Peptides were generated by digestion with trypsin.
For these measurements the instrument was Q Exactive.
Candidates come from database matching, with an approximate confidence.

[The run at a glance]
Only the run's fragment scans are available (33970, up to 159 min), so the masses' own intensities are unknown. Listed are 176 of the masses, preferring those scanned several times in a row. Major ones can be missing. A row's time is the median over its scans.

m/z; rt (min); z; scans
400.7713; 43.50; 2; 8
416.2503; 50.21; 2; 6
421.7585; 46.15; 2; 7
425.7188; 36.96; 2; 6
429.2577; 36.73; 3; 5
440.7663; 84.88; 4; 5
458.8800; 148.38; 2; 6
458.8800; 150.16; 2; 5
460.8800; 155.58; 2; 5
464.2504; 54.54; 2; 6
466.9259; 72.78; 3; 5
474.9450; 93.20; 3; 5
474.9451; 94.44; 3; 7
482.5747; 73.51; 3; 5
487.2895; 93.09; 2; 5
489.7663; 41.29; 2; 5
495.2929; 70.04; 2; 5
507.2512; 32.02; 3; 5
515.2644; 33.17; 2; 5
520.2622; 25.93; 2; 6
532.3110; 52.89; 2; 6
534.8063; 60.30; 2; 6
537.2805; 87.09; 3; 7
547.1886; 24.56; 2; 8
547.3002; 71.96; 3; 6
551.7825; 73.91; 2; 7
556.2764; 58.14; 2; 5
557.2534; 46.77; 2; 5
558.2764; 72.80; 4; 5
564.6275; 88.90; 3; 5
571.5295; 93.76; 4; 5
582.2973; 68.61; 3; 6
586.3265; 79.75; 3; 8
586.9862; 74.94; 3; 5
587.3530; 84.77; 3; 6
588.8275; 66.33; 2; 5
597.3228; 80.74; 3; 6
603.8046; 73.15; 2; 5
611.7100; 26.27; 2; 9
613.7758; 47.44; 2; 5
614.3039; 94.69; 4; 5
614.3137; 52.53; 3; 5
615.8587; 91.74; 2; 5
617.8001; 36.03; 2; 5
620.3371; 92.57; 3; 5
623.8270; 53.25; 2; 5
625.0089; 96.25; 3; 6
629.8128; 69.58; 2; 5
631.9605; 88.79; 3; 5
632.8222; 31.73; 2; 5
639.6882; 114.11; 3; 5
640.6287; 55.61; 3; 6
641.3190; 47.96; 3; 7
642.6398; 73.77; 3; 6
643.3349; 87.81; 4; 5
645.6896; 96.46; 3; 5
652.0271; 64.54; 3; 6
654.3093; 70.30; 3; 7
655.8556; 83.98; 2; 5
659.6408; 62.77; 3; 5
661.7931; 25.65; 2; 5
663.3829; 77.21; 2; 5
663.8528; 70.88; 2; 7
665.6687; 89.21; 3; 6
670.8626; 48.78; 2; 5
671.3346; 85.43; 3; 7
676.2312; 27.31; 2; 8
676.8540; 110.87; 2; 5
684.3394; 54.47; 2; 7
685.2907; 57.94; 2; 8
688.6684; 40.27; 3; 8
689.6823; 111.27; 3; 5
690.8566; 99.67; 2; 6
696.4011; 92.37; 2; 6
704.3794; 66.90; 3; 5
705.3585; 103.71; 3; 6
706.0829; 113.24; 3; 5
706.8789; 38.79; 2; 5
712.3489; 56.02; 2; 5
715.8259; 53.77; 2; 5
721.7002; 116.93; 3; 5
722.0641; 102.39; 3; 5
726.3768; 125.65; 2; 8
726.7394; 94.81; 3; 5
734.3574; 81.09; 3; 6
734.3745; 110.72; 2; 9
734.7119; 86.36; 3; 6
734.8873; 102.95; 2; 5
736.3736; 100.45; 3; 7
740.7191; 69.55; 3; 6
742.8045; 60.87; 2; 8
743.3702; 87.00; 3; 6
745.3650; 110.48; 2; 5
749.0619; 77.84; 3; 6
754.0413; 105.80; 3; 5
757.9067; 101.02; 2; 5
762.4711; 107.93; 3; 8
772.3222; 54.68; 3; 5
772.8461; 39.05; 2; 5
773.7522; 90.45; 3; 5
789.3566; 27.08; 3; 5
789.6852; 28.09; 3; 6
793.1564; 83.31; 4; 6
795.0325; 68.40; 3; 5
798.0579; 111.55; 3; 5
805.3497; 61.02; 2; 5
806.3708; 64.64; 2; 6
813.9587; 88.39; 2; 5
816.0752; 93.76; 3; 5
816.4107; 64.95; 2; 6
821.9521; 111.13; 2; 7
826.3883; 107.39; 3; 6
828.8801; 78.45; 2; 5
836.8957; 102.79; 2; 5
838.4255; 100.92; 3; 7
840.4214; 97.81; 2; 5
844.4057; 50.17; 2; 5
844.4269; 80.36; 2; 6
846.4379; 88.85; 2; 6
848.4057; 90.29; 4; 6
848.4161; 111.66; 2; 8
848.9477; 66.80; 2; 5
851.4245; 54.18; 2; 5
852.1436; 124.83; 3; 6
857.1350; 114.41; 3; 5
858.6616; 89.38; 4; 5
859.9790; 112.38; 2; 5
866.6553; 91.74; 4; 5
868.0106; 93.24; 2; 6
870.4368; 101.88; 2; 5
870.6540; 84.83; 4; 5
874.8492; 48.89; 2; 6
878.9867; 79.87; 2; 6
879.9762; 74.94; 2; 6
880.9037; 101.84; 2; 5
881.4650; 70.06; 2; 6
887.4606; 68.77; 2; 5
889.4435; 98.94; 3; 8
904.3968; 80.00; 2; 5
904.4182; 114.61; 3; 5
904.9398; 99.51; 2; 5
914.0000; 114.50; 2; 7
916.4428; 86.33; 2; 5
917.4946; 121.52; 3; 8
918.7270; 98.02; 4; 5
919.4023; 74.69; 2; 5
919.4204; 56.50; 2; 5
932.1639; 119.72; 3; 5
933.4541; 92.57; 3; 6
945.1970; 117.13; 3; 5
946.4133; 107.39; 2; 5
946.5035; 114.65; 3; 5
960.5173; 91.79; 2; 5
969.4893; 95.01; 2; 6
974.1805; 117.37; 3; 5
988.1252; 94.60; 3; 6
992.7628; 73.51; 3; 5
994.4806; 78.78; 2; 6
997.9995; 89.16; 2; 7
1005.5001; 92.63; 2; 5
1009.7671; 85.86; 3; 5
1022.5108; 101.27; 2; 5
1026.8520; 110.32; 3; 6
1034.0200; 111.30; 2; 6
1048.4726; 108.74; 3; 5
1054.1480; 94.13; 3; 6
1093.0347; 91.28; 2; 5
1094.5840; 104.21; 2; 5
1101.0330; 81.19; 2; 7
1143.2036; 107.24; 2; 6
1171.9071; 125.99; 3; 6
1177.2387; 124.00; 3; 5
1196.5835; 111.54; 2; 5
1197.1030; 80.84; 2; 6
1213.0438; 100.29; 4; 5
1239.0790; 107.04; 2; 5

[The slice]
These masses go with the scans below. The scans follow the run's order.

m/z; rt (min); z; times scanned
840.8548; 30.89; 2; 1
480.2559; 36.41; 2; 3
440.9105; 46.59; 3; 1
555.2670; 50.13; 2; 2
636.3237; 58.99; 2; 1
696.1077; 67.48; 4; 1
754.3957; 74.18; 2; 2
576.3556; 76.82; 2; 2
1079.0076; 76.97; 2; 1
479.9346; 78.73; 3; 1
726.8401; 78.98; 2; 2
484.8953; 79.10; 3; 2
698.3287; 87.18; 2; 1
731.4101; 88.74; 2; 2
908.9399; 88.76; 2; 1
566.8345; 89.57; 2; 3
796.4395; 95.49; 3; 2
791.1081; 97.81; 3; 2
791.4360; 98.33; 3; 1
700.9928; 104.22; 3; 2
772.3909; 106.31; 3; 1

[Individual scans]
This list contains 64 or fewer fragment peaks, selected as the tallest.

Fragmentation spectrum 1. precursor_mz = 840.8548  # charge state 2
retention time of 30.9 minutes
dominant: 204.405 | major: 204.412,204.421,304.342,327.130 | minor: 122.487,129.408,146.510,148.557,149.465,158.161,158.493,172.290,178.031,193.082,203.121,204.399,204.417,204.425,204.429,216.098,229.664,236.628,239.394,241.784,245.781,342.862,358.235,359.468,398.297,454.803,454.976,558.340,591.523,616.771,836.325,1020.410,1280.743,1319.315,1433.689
What each peak is: 193.082 = y2; 203.121 = a2; 836.325 = y8; 1020.410 = y10
Putative peptide: MVSQTNPSPNDSTESS (confidence 60%)

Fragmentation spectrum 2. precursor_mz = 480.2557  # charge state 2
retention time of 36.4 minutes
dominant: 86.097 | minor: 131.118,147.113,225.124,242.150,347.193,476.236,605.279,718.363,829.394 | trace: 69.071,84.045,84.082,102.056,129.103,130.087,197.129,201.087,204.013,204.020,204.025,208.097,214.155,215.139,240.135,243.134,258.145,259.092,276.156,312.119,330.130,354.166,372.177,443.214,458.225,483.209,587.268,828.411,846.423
What each peak is: 84.045 = imm(E-18); 84.082 = imm(K-17); 86.097 = imm(L/I); 102.056 = imm(E); 129.103 = y1-18; 130.087 = y1-17; 147.113 = y1; 201.087 = EA internal; 214.155 = a2; 215.139 = LE-28 internal; 225.124 = b2-17; 242.150 = b2; 243.134 = LE internal; 258.145 = y2-18; 259.092 = EE internal; 276.156 = y2; 312.119 = EEA-18 internal; 330.130 = EEA internal; 347.193 = y3; 354.166 = LEE-18 internal; 372.177 = LEE internal; 443.214 = LEEA internal; 458.225 = y4-18; 476.236 = y4; 587.268 = y5-18; 605.279 = y5; 718.363 = y6; 828.411 = y7-18; 829.394 = y7-17; 846.423 = y7
Putative peptide: IQLEEAEK (confidence 99%)

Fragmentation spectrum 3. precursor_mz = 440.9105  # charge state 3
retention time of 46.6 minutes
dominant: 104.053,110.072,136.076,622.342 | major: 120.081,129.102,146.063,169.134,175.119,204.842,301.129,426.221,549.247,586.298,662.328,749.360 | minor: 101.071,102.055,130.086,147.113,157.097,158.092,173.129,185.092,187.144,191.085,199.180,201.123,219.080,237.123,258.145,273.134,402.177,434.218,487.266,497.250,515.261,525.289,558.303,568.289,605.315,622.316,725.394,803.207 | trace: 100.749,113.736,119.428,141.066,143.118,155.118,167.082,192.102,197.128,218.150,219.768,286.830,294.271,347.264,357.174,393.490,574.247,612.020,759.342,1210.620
What each peak is: 110.072 = imm(H); 136.076 = imm(Y); 158.092 = y1-17; 169.134 = PV-28 internal; 175.119 = y1; 197.128 = PV internal; 273.134 = a2; 301.129 = b2; 402.177 = b3; 426.221 = y3; 487.266 = a4; 497.250 = b4-18; 515.261 = b4; 525.289 = y4; 558.303 = a5; 568.289 = b5-18; 586.298 = b5; 605.315 = y5-17; 622.342 = y5
Putative peptide: HYTIAIPVNHR (confidence 99%)

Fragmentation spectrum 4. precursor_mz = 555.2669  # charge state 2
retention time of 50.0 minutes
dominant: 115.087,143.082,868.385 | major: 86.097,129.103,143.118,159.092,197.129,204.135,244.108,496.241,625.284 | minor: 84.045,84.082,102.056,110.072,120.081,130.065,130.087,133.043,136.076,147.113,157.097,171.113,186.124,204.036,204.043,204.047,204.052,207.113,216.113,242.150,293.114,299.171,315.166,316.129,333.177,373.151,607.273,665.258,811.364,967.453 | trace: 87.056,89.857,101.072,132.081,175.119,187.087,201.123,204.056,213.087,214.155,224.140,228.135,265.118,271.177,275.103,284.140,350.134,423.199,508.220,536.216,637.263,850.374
What each peak is: 84.045 = imm(E-18); 84.082 = imm(K-17); 102.056 = imm(E); 115.087 = a2; 129.103 = y1-18; 130.087 = y1-17; 136.076 = imm(Y); 143.082 = b2; 143.118 = AV-28 internal; 147.113 = y1; 157.097 = VG internal; 159.092 = imm(W); 171.113 = AV internal; 186.124 = y2-18; 204.135 = y2; 214.155 = a3; 216.113 = GW-28 internal; 224.140 = b3-18; 228.135 = AVG internal; 242.150 = b3; 244.108 = GW internal; 265.118 = EY-28 internal; 271.177 = a4; 275.103 = EY-18 internal; 293.114 = EY internal; 299.171 = b4; 315.166 = y3-18; 316.129 = WE internal; 333.177 = y3; 350.134 = YEG internal; 373.151 = GWE internal; 496.241 = y4; 536.216 = GWEY internal; 607.273 = y5-18; 625.284 = y5; 811.364 = y6; 850.374 = y7-18; 868.385 = y7; 967.453 = y8
Putative peptide: AAVGWEYEGK (confidence 99%)

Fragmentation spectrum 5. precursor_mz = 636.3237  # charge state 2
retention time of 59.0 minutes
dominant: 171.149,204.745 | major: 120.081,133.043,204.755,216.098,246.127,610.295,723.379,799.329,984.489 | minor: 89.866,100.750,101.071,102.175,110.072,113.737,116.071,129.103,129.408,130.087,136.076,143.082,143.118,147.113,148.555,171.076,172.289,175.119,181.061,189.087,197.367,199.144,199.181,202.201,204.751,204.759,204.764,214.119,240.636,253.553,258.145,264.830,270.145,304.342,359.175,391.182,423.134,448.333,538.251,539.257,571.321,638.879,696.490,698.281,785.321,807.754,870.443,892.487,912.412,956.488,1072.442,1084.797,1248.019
What each peak is: 120.081 = imm(F); 136.076 = imm(Y); 171.076 = b2-18; 175.119 = y1; 189.087 = b2; 270.145 = b3-18; 539.257 = y4; 610.295 = y5; 723.379 = y6; 870.443 = y7; 984.489 = y8
Putative peptide: STVNFIAYSNR (confidence 99%)

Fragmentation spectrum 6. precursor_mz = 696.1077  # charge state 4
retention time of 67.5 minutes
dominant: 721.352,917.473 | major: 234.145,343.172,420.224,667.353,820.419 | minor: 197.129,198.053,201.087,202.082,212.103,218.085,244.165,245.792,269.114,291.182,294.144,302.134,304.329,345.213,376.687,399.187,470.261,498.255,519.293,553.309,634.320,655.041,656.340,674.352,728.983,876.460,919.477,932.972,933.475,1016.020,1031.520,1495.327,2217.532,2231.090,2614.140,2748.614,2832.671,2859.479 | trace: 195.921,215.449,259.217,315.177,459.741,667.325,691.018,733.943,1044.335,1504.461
What each peak is: 197.129 = PV internal; 202.082 = SN internal; 212.103 = b4-17^2+; 234.145 = y2; 302.134 = VSD internal; 315.177 = a3; 343.172 = b3; 399.187 = PVSD internal; 420.224 = y3; 498.255 = PVSDV internal; 519.293 = y4; 553.309 = b5; 634.320 = y5; 667.353 = b6; 721.352 = y6; 820.419 = y7; 917.473 = y8; 932.972 = b17^2+; 933.475 = b17^2+ isotope; 1031.520 = y9
Putative peptide: DARPLNPNLRPAYQGSNPVSDVWSK (confidence 90%)

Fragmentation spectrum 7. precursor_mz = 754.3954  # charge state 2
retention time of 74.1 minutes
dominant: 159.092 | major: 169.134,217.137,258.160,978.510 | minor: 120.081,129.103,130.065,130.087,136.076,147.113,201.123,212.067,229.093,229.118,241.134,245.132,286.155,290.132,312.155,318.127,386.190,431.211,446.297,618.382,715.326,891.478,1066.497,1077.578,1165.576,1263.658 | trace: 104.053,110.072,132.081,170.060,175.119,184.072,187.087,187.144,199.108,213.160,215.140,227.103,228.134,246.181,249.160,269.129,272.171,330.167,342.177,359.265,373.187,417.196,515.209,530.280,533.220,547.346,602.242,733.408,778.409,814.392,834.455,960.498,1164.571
What each peak is: 104.053 = imm(M); 129.103 = y1-18; 130.087 = y1-17; 147.113 = y1; 159.092 = imm(W); 201.123 = SI internal; 213.160 = IV internal; 217.137 = a2; 245.132 = b2; 246.181 = y2; 258.160 = WV-28 internal; 286.155 = WV internal; 290.132 = MW-28 internal; 318.127 = MW internal; 359.265 = y3; 373.187 = WVS internal; 417.196 = MWV internal; 431.211 = b3; 446.297 = y4; 530.280 = b4; 547.346 = y5; 618.382 = y6; 733.408 = y7; 834.455 = y8; 891.478 = y9; 960.498 = y10-18; 978.510 = y10; 1077.578 = y11; 1263.658 = y12
Putative peptide: IMWVSGTDATSIVK (confidence 99%)

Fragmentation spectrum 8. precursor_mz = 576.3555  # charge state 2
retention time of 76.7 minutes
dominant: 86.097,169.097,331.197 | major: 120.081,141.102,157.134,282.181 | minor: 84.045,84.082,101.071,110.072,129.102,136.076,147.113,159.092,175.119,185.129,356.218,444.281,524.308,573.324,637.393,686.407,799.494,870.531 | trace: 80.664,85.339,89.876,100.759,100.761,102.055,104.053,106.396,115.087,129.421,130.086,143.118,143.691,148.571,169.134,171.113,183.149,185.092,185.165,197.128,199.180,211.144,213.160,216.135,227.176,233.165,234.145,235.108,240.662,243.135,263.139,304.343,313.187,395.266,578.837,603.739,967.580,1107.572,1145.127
What each peak is: 84.045 = imm(E-18); 84.082 = imm(K-17); 86.097 = imm(L/I); 102.055 = imm(E); 129.102 = y1-18; 130.086 = y1-17; 141.102 = PA-28 internal; 147.113 = y1; 157.134 = a2; 169.097 = PA internal; 183.149 = IP-28 internal; 185.092 = PS internal; 185.129 = b2; 199.180 = IL-28 internal; 211.144 = IP internal; 216.135 = y2-18; 227.176 = IL internal; 234.145 = y2; 243.135 = LE internal; 282.181 = b3; 313.187 = y3-18; 331.197 = y3; 356.218 = ILE internal; 395.266 = IPAI internal; 444.281 = y4; 524.308 = PAILE internal; 573.324 = y5; 637.393 = PAILEI internal; 686.407 = y6; 799.494 = y7; 870.531 = y8; 967.580 = y9
Putative peptide: AIPAILEIPSK (confidence 99%)

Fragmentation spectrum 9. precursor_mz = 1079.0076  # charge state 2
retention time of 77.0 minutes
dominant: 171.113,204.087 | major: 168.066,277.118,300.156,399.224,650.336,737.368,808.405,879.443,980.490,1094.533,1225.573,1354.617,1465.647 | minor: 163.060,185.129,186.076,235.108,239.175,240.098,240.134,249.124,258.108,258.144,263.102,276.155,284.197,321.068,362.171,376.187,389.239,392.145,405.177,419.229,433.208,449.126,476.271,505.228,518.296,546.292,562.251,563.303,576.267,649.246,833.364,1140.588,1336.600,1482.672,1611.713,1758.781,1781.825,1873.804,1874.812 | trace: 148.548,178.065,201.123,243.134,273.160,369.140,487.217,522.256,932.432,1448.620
What each peak is: 171.113 = b2; 185.129 = AL internal; 201.123 = SL internal; 235.108 = DF-28 internal; 240.098 = EQ-18 internal; 243.134 = LE internal; 249.124 = FE-28 internal; 258.108 = EQ internal; 258.144 = y2-18; 263.102 = DF internal; 276.155 = y2; 277.118 = FE internal; 284.197 = b3; 300.156 = ALD internal; 376.187 = LDF internal; 389.239 = y3; 392.145 = DFE internal; 399.224 = b4; 405.177 = FEQ internal; 476.271 = y4; 505.228 = LDFE internal; 518.296 = a5; 546.292 = b5; 563.303 = y5; 650.336 = y6; 737.368 = y7; 808.405 = y8; 879.443 = y9; 932.432 = b8; 980.490 = y10; 1094.533 = y11; 1225.573 = y12; 1336.600 = y13-18; 1354.617 = y13; 1465.647 = y14-17; 1482.672 = y14; 1611.713 = y15; 1758.781 = y16; 1873.804 = y17; 1874.812 = y17 isotope
Putative peptide: VALDFEQEMNTAASSSSLEK (confidence 99%)

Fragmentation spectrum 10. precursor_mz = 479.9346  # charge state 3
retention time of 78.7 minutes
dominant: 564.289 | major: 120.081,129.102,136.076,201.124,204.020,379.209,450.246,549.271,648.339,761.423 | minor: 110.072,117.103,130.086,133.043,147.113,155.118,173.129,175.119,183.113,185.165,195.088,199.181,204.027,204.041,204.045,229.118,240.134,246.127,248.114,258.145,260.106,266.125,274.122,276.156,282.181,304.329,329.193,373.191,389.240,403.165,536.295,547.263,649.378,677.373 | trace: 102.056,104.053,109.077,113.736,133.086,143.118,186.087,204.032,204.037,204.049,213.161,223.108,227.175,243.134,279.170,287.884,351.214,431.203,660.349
What each peak is: 102.056 = imm(E); 110.072 = imm(H); 129.102 = y1-18; 130.086 = y1-17; 133.043 = imm(C(cam)); 147.113 = y1; 185.165 = LV-28 internal; 186.087 = AN internal; 195.088 = b2; 199.181 = IL-28 internal; 213.161 = LV internal; 227.175 = IL internal; 243.134 = LE internal; 246.127 = C[Carbamidomethyl]L-28 internal; 248.114 = b3-18; 258.145 = y2-18; 260.106 = VC[Carbamidomethyl] internal; 266.125 = b3; 274.122 = C[Carbamidomethyl]L internal; 276.156 = y2; 351.214 = a4; 373.191 = LVC[Carbamidomethyl] internal; 379.209 = b4; 389.240 = y3; 403.165 = C[Carbamidomethyl]LE internal; 450.246 = b5; 536.295 = a6; 547.263 = b6-17; 549.271 = y4; 564.289 = b6; 648.339 = y5; 649.378 = a7; 660.349 = b7-17; 677.373 = b7; 761.423 = y6
Putative peptide: HGALANILVC[Carbamidomethyl]LEK (confidence 99%)

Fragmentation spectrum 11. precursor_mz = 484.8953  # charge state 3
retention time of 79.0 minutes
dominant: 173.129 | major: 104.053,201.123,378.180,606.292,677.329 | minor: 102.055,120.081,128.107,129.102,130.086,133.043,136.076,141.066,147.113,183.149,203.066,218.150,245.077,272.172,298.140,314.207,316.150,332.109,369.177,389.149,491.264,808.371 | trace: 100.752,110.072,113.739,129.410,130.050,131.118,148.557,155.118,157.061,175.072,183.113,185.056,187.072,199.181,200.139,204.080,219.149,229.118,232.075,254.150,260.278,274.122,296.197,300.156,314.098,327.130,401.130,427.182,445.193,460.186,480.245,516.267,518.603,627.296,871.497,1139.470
What each peak is: 102.055 = imm(E); 104.053 = imm(M); 129.102 = y1-18; 130.086 = y1-17; 133.043 = imm(C(cam)); 147.113 = y1; 173.129 = a2; 175.072 = SD-28 internal; 183.113 = b2-18; 185.056 = SD-18 internal; 187.072 = AD internal; 200.139 = y2-18; 201.123 = b2; 203.066 = SD internal; 204.080 = C[Carbamidomethyl]A-28 internal; 218.150 = y2; 229.118 = DL internal; 232.075 = C[Carbamidomethyl]A internal; 245.077 = DE internal; 274.122 = LC[Carbamidomethyl] internal; 296.197 = b3-18; 298.140 = LSD-18 internal; 300.156 = ADL internal; 314.098 = SDE-18 internal; 314.207 = b3; 316.150 = LSD internal; 332.109 = SDE internal; 378.180 = y3; 389.149 = DLC[Carbamidomethyl] internal; 445.193 = LSDE internal; 460.186 = ADLC[Carbamidomethyl] internal; 491.264 = y4; 516.267 = b5; 606.292 = y5; 627.296 = b6-18; 677.329 = y6; 808.371 = y7; 1139.470 = y10
Putative peptide: SILSDEMADLC[Carbamidomethyl]AK (confidence 99%)

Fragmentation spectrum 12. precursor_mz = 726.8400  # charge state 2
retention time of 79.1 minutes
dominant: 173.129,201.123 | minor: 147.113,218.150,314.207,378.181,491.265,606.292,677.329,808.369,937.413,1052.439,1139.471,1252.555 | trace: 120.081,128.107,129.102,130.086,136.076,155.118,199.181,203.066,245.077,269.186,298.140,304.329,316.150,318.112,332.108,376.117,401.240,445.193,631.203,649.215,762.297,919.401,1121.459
Same neutral mass as scan 11, in a different charge state and at about the same time. The peaks in common include that scan's y1, y2, y3, y4, y5, y6, y7 and y10.
What each peak is: 129.102 = y1-18; 130.086 = y1-17; 147.113 = y1; 173.129 = a2; 201.123 = b2; 203.066 = SD internal; 218.150 = y2; 245.077 = DE internal; 298.140 = LSD-18 internal; 314.207 = b3; 316.150 = LSD internal; 318.112 = MAD internal; 332.108 = SDE internal; 376.117 = DEM internal; 378.181 = y3; 401.240 = b4; 445.193 = LSDE internal; 491.265 = y4; 606.292 = y5; 677.329 = y6; 808.369 = y7; 919.401 = y8-18; 937.413 = y8; 1052.439 = y9; 1121.459 = y10-18; 1139.471 = y10; 1252.555 = y11
Putative peptide: SILSDEMADLC[Carbamidomethyl]AK (confidence 99%)

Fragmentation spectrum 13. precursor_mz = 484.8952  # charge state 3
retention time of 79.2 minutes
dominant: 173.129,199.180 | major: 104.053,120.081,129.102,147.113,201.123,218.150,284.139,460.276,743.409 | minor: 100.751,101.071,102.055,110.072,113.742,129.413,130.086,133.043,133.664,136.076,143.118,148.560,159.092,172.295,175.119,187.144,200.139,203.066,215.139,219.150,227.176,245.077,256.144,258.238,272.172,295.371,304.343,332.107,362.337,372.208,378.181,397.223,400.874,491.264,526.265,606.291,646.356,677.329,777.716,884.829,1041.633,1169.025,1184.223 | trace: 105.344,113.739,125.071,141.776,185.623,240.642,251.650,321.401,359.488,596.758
Same precursor as scan 11 and at about the same time. Shared peaks include that scan's b2, y1, y2, y3, y4, y5 and y6.
What each peak is: 102.055 = imm(E); 104.053 = imm(M); 129.102 = y1-18; 130.086 = y1-17; 133.043 = imm(C(cam)); 147.113 = y1; 173.129 = a2; 200.139 = y2-18; 201.123 = b2; 218.150 = y2; 332.107 = SDE internal; 378.181 = y3; 491.264 = y4; 606.291 = y5; 677.329 = y6
Putative peptide: SILSDEMADLC[Carbamidomethyl]AK (confidence 99%)

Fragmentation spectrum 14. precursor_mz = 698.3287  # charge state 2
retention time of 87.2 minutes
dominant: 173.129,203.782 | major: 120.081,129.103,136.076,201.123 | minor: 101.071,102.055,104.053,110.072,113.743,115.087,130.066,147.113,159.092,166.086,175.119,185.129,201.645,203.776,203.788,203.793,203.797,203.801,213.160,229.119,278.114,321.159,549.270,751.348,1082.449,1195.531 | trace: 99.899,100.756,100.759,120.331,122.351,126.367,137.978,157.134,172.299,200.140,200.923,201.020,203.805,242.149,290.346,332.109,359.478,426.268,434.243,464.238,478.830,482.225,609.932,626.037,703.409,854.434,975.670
Compared with scan 13, this peptide measures about 57.02 Da lighter. The peaks in common include scan 13's b2 and y1. Moved by the same mass: scan 13's y3 to 321.159, y4 to 434.243, y5 to 549.270.
What each peak is: 102.055 = imm(E); 104.053 = imm(M); 129.103 = y1-18; 147.113 = y1; 173.129 = a2; 200.140 = y2-18; 201.123 = b2; 321.159 = y3; 332.109 = SDE internal; 434.243 = y4; 549.270 = y5; 751.348 = y7; 1082.449 = y10; 1195.531 = y11
Putative peptide: SILSDEMADLCAK (confidence 99%)

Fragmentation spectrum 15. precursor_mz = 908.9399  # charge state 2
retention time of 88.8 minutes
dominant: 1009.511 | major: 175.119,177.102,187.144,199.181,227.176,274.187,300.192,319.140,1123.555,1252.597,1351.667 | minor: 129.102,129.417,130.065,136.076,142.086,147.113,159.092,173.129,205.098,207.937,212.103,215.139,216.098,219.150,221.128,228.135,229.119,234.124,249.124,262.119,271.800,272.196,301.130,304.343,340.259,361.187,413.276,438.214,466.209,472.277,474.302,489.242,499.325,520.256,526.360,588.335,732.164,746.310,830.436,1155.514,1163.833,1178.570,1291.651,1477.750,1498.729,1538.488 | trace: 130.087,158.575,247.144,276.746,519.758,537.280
What each peak is: 175.119 = y1; 177.102 = a2; 205.098 = b2; 212.103 = NP internal; 219.150 = FV-28 internal; 229.119 = VE internal; 234.124 = FN-28 internal; 247.144 = FV internal; 262.119 = FN internal; 274.187 = y2; 301.130 = b3-18; 319.140 = b3; 361.187 = NFV internal; 438.214 = a4; 466.209 = b4; 1009.511 = y8; 1123.555 = y9; 1252.597 = y10; 1351.667 = y11; 1498.729 = y12
Putative peptide: GFNFVENPSFQFEVR (confidence 98%)

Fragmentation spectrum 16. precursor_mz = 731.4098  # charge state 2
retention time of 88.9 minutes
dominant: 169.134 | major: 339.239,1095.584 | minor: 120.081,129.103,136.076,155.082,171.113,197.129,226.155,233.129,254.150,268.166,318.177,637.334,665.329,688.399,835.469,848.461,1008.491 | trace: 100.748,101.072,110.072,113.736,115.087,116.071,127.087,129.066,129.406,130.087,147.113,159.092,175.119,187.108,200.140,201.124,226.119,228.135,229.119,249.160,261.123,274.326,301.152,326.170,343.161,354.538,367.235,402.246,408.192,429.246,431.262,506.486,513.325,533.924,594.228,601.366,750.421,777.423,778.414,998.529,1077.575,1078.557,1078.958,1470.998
What each peak is: 120.081 = imm(F); 129.103 = y1-18; 130.087 = y1-17; 136.076 = imm(Y); 147.113 = y1; 171.113 = b2; 187.108 = y2-17; 254.150 = GPV internal; 268.166 = b3; 301.152 = y3-17; 318.177 = y3; 339.239 = a4; 367.235 = b4; 408.192 = PYF internal; 431.262 = y4; 601.366 = y6; 665.329 = PYFSGL internal; 688.399 = y7; 835.469 = y8; 998.529 = y9; 1077.575 = y10-18; 1078.557 = y10-17; 1095.584 = y10
Putative peptide: IGPVPYFSGLINGK (confidence 99%)

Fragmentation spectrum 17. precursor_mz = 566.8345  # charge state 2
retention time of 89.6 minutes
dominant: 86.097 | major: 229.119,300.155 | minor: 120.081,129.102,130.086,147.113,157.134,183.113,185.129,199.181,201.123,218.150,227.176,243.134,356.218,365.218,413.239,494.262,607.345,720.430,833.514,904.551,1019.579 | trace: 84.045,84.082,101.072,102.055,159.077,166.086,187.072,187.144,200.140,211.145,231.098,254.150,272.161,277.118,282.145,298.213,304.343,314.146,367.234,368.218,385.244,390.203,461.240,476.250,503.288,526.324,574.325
What each peak is: 84.045 = imm(E-18); 84.082 = imm(K-17); 86.097 = imm(L/I); 102.055 = imm(E); 120.081 = imm(F); 129.102 = y1-18; 130.086 = y1-17; 147.113 = y1; 157.134 = AL-28 internal; 159.077 = DA-28 internal; 185.129 = AL internal; 187.072 = DA internal; 199.181 = LL-28 internal; 200.140 = y2-18; 201.123 = a2; 218.150 = y2; 227.176 = LL internal; 229.119 = b2; 243.134 = LE internal; 272.161 = a3; 277.118 = EF internal; 282.145 = b3-18; 298.213 = ALL internal; 300.155 = b3; 356.218 = LLE internal; 365.218 = y3; 385.244 = a4; 390.203 = LEF internal; 413.239 = b4; 461.240 = LEFA internal; 476.250 = y4-18; 494.262 = y4; 503.288 = LLEF internal; 526.324 = b5; 607.345 = y5; 720.430 = y6; 833.514 = y7; 904.551 = y8; 1019.579 = y9
Putative peptide: LDALLLEFAK (confidence 99%)

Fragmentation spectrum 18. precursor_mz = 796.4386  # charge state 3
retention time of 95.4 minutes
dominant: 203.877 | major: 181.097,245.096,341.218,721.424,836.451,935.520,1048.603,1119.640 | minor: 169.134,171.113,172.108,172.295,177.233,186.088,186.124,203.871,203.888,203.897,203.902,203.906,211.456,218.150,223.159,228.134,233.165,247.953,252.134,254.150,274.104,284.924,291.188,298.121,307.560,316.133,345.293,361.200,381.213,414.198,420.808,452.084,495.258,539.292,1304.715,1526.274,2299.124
What each peak is: 181.097 = b2-64; 218.150 = y2; 245.096 = b2; 252.134 = b3-64; 254.150 = PGV internal; 298.121 = b3-18; 316.133 = b3; 341.218 = LLN internal; 381.213 = y3; 495.258 = y4; 721.424 = y6; 836.451 = y7; 935.520 = y8; 1048.603 = y9; 1119.640 = y10; 1304.715 = y12
Putative peptide: M[Oxidation]PASVKPGVVTGQALVDLLNYAK (confidence 99%)

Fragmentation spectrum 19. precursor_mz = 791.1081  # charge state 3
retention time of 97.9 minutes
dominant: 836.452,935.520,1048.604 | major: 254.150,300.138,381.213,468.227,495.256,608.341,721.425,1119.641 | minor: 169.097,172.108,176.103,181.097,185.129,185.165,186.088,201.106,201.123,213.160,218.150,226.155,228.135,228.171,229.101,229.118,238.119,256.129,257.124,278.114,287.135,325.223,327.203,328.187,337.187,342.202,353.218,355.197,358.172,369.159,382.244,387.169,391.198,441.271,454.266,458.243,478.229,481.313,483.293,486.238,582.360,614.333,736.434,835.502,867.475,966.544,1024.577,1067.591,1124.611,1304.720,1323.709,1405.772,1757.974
Relative to scan 18, the neutral mass is about 15.99 Da lighter. The peaks in common include scan 18's y3, y4, y6, y7, y8, y9, y10 and y12. Moved by the same mass: scan 18's b2 to 229.101, b3 to 300.138.
What each peak is: 169.097 = PA internal; 185.129 = AL internal; 185.165 = LV-28 internal; 186.088 = GQ internal; 201.106 = a2; 201.123 = y2-17; 213.160 = LV internal; 218.150 = y2; 226.155 = KP internal; 228.135 = LN internal; 228.171 = VK internal; 229.101 = b2; 229.118 = DL internal; 238.119 = PAS-18 internal; 254.150 = PGV internal; 256.129 = PAS internal; 257.124 = GQA internal; 278.114 = NY internal; 287.135 = TGQ internal; 300.138 = b3; 325.223 = VKP internal; 328.187 = LVD internal; 342.202 = DLL internal; 353.218 = PGVV internal; 355.197 = PASV internal; 358.172 = TGQA internal; 369.159 = b4-18; 381.213 = y3; 382.244 = VKPG internal; 387.169 = b4; 391.198 = LNY internal; 441.271 = LVDL internal; 454.266 = PGVVT internal; 458.243 = a5; 468.227 = b5-18; 478.229 = y4-17; 483.293 = PASVK internal; 486.238 = b5; 495.256 = y4; 608.341 = y5; 614.333 = b6; 721.425 = y6; 836.452 = y7; 867.475 = b9; 935.520 = y8; 966.544 = b10; 1048.604 = y9; 1067.591 = b11; 1119.641 = y10; 1124.611 = b12; 1304.720 = y12; 1323.709 = b14; 1405.772 = y13; 1757.974 = y17
Putative peptide: MPASVKPGVVTGQALVDLLNYAK (confidence 99%)

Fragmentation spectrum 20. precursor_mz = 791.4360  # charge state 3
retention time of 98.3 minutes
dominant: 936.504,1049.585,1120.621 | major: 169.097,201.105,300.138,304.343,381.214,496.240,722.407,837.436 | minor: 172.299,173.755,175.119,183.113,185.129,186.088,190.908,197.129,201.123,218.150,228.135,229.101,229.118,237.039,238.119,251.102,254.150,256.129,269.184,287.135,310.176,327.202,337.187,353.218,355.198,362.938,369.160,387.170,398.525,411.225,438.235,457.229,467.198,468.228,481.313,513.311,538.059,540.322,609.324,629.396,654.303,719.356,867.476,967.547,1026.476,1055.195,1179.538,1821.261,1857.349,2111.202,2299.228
Relative to scan 19, the neutral mass is about 0.98 Da heavier. The peaks in common include scan 19's b2, b3, b4, b9, y2 and y3. Moved by the same mass: that scan's y4 to 496.240, y5 to 609.324, y6 to 722.407, y7 to 837.436, y8 to 936.504.
What each peak is: 169.097 = PA internal; 185.129 = AL internal; 186.088 = GQ internal; 201.105 = a2; 201.123 = y2-17; 218.150 = y2; 229.101 = b2; 229.118 = DL internal; 238.119 = PAS-18 internal; 254.150 = PGV internal; 256.129 = PAS internal; 287.135 = TGQ internal; 300.138 = b3; 353.218 = PGVV internal; 355.198 = PASV internal; 369.160 = b4-18; 381.214 = y3; 387.170 = b4; 457.229 = DLLN[Deamidated] internal; 468.228 = b5-18; 496.240 = y4; 609.324 = y5; 722.407 = y6; 837.436 = y7; 867.476 = b9; 936.504 = y8; 1049.585 = y9; 1120.621 = y10
Putative peptide: MPASVKPGVVTGQALVDLLN[Deamidated]YAK (confidence 99%)

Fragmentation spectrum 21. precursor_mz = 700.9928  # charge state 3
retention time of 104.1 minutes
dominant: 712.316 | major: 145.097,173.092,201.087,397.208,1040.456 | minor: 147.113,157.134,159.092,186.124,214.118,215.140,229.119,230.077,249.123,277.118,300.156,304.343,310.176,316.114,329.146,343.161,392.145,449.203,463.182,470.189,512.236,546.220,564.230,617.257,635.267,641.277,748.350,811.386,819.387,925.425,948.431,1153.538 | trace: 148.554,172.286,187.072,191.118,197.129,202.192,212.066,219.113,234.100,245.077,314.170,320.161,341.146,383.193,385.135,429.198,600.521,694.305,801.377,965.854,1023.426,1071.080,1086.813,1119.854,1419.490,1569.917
What each peak is: 145.097 = a2; 147.113 = y1; 173.092 = b2; 186.124 = NV-28 internal; 187.072 = DA internal; 191.118 = AF-28 internal; 201.087 = AE internal; 214.118 = NV internal; 219.113 = AF internal; 229.119 = LD internal; 230.077 = DN internal; 245.077 = ED internal; 249.123 = FE-28 internal; 277.118 = FE internal; 300.156 = DAI internal; 310.176 = y2; 314.170 = IAE internal; 316.114 = EDA internal; 320.161 = b3; 329.146 = DNV internal; 343.161 = LDN internal; 392.145 = FED internal; 397.208 = y3; 429.198 = EDAI internal; 449.203 = b4; 463.182 = AFED internal; 512.236 = y4; 546.220 = b5-18; 564.230 = b5; 617.257 = b6-18; 635.267 = b6; 641.277 = y5; 694.305 = y6-18; 712.316 = y6; 748.350 = b7; 801.377 = b8-18; 811.386 = y7; 819.387 = b8; 925.425 = y8; 948.431 = b9; 1023.426 = y9-17; 1040.456 = y9; 1153.538 = y10
Putative peptide: TAFEDAIAELDNVAEDSYK (confidence 99%)

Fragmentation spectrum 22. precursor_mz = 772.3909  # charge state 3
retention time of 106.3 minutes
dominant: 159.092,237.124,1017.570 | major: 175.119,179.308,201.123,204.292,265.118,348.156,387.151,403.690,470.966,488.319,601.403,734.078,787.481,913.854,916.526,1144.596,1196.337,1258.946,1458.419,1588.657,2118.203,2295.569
What each peak is: 159.092 = imm(W); 175.119 = y1; 201.123 = IS internal; 237.124 = a2; 265.118 = b2; 348.156 = b3-18; 387.151 = PSSD internal; 488.319 = y4; 601.403 = y5; 787.481 = y6; 916.526 = y7; 1017.570 = y8
Putative peptide: TYTFSAPSSDLQTEWISLLR (confidence 90%)

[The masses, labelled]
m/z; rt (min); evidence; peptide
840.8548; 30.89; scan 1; MVSQTNPSPNDSTESS (uncertain)
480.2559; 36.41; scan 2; IQLEEAEK
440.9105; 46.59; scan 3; HYTIAIPVNHR
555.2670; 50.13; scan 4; AAVGWEYEGK
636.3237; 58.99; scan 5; STVNFIAYSNR
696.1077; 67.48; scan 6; DARPLNPNLRPAYQGSNPVSDVWSK
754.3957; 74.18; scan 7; IMWVSGTDATSIVK
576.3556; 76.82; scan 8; AIPAILEIPSK
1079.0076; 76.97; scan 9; VALDFEQEMNTAASSSSLEK
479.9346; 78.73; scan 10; HGALANILVC[Carbamidomethyl]LEK
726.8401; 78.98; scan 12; SILSDEMADLC[Carbamidomethyl]AK
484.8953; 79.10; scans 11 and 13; SILSDEMADLC[Carbamidomethyl]AK
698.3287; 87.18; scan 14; SILSDEMADLCAK
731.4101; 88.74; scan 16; IGPVPYFSGLINGK
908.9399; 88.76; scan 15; GFNFVENPSFQFEVR
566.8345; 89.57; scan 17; LDALLLEFAK
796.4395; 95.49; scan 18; M[Oxidation]PASVKPGVVTGQALVDLLNYAK
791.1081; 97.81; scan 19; MPASVKPGVVTGQALVDLLNYAK
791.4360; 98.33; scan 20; MPASVKPGVVTGQALVDLLN[Deamidated]YAK
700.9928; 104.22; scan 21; TAFEDAIAELDNVAEDSYK
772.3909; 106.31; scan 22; TYTFSAPSSDLQTEWISLLR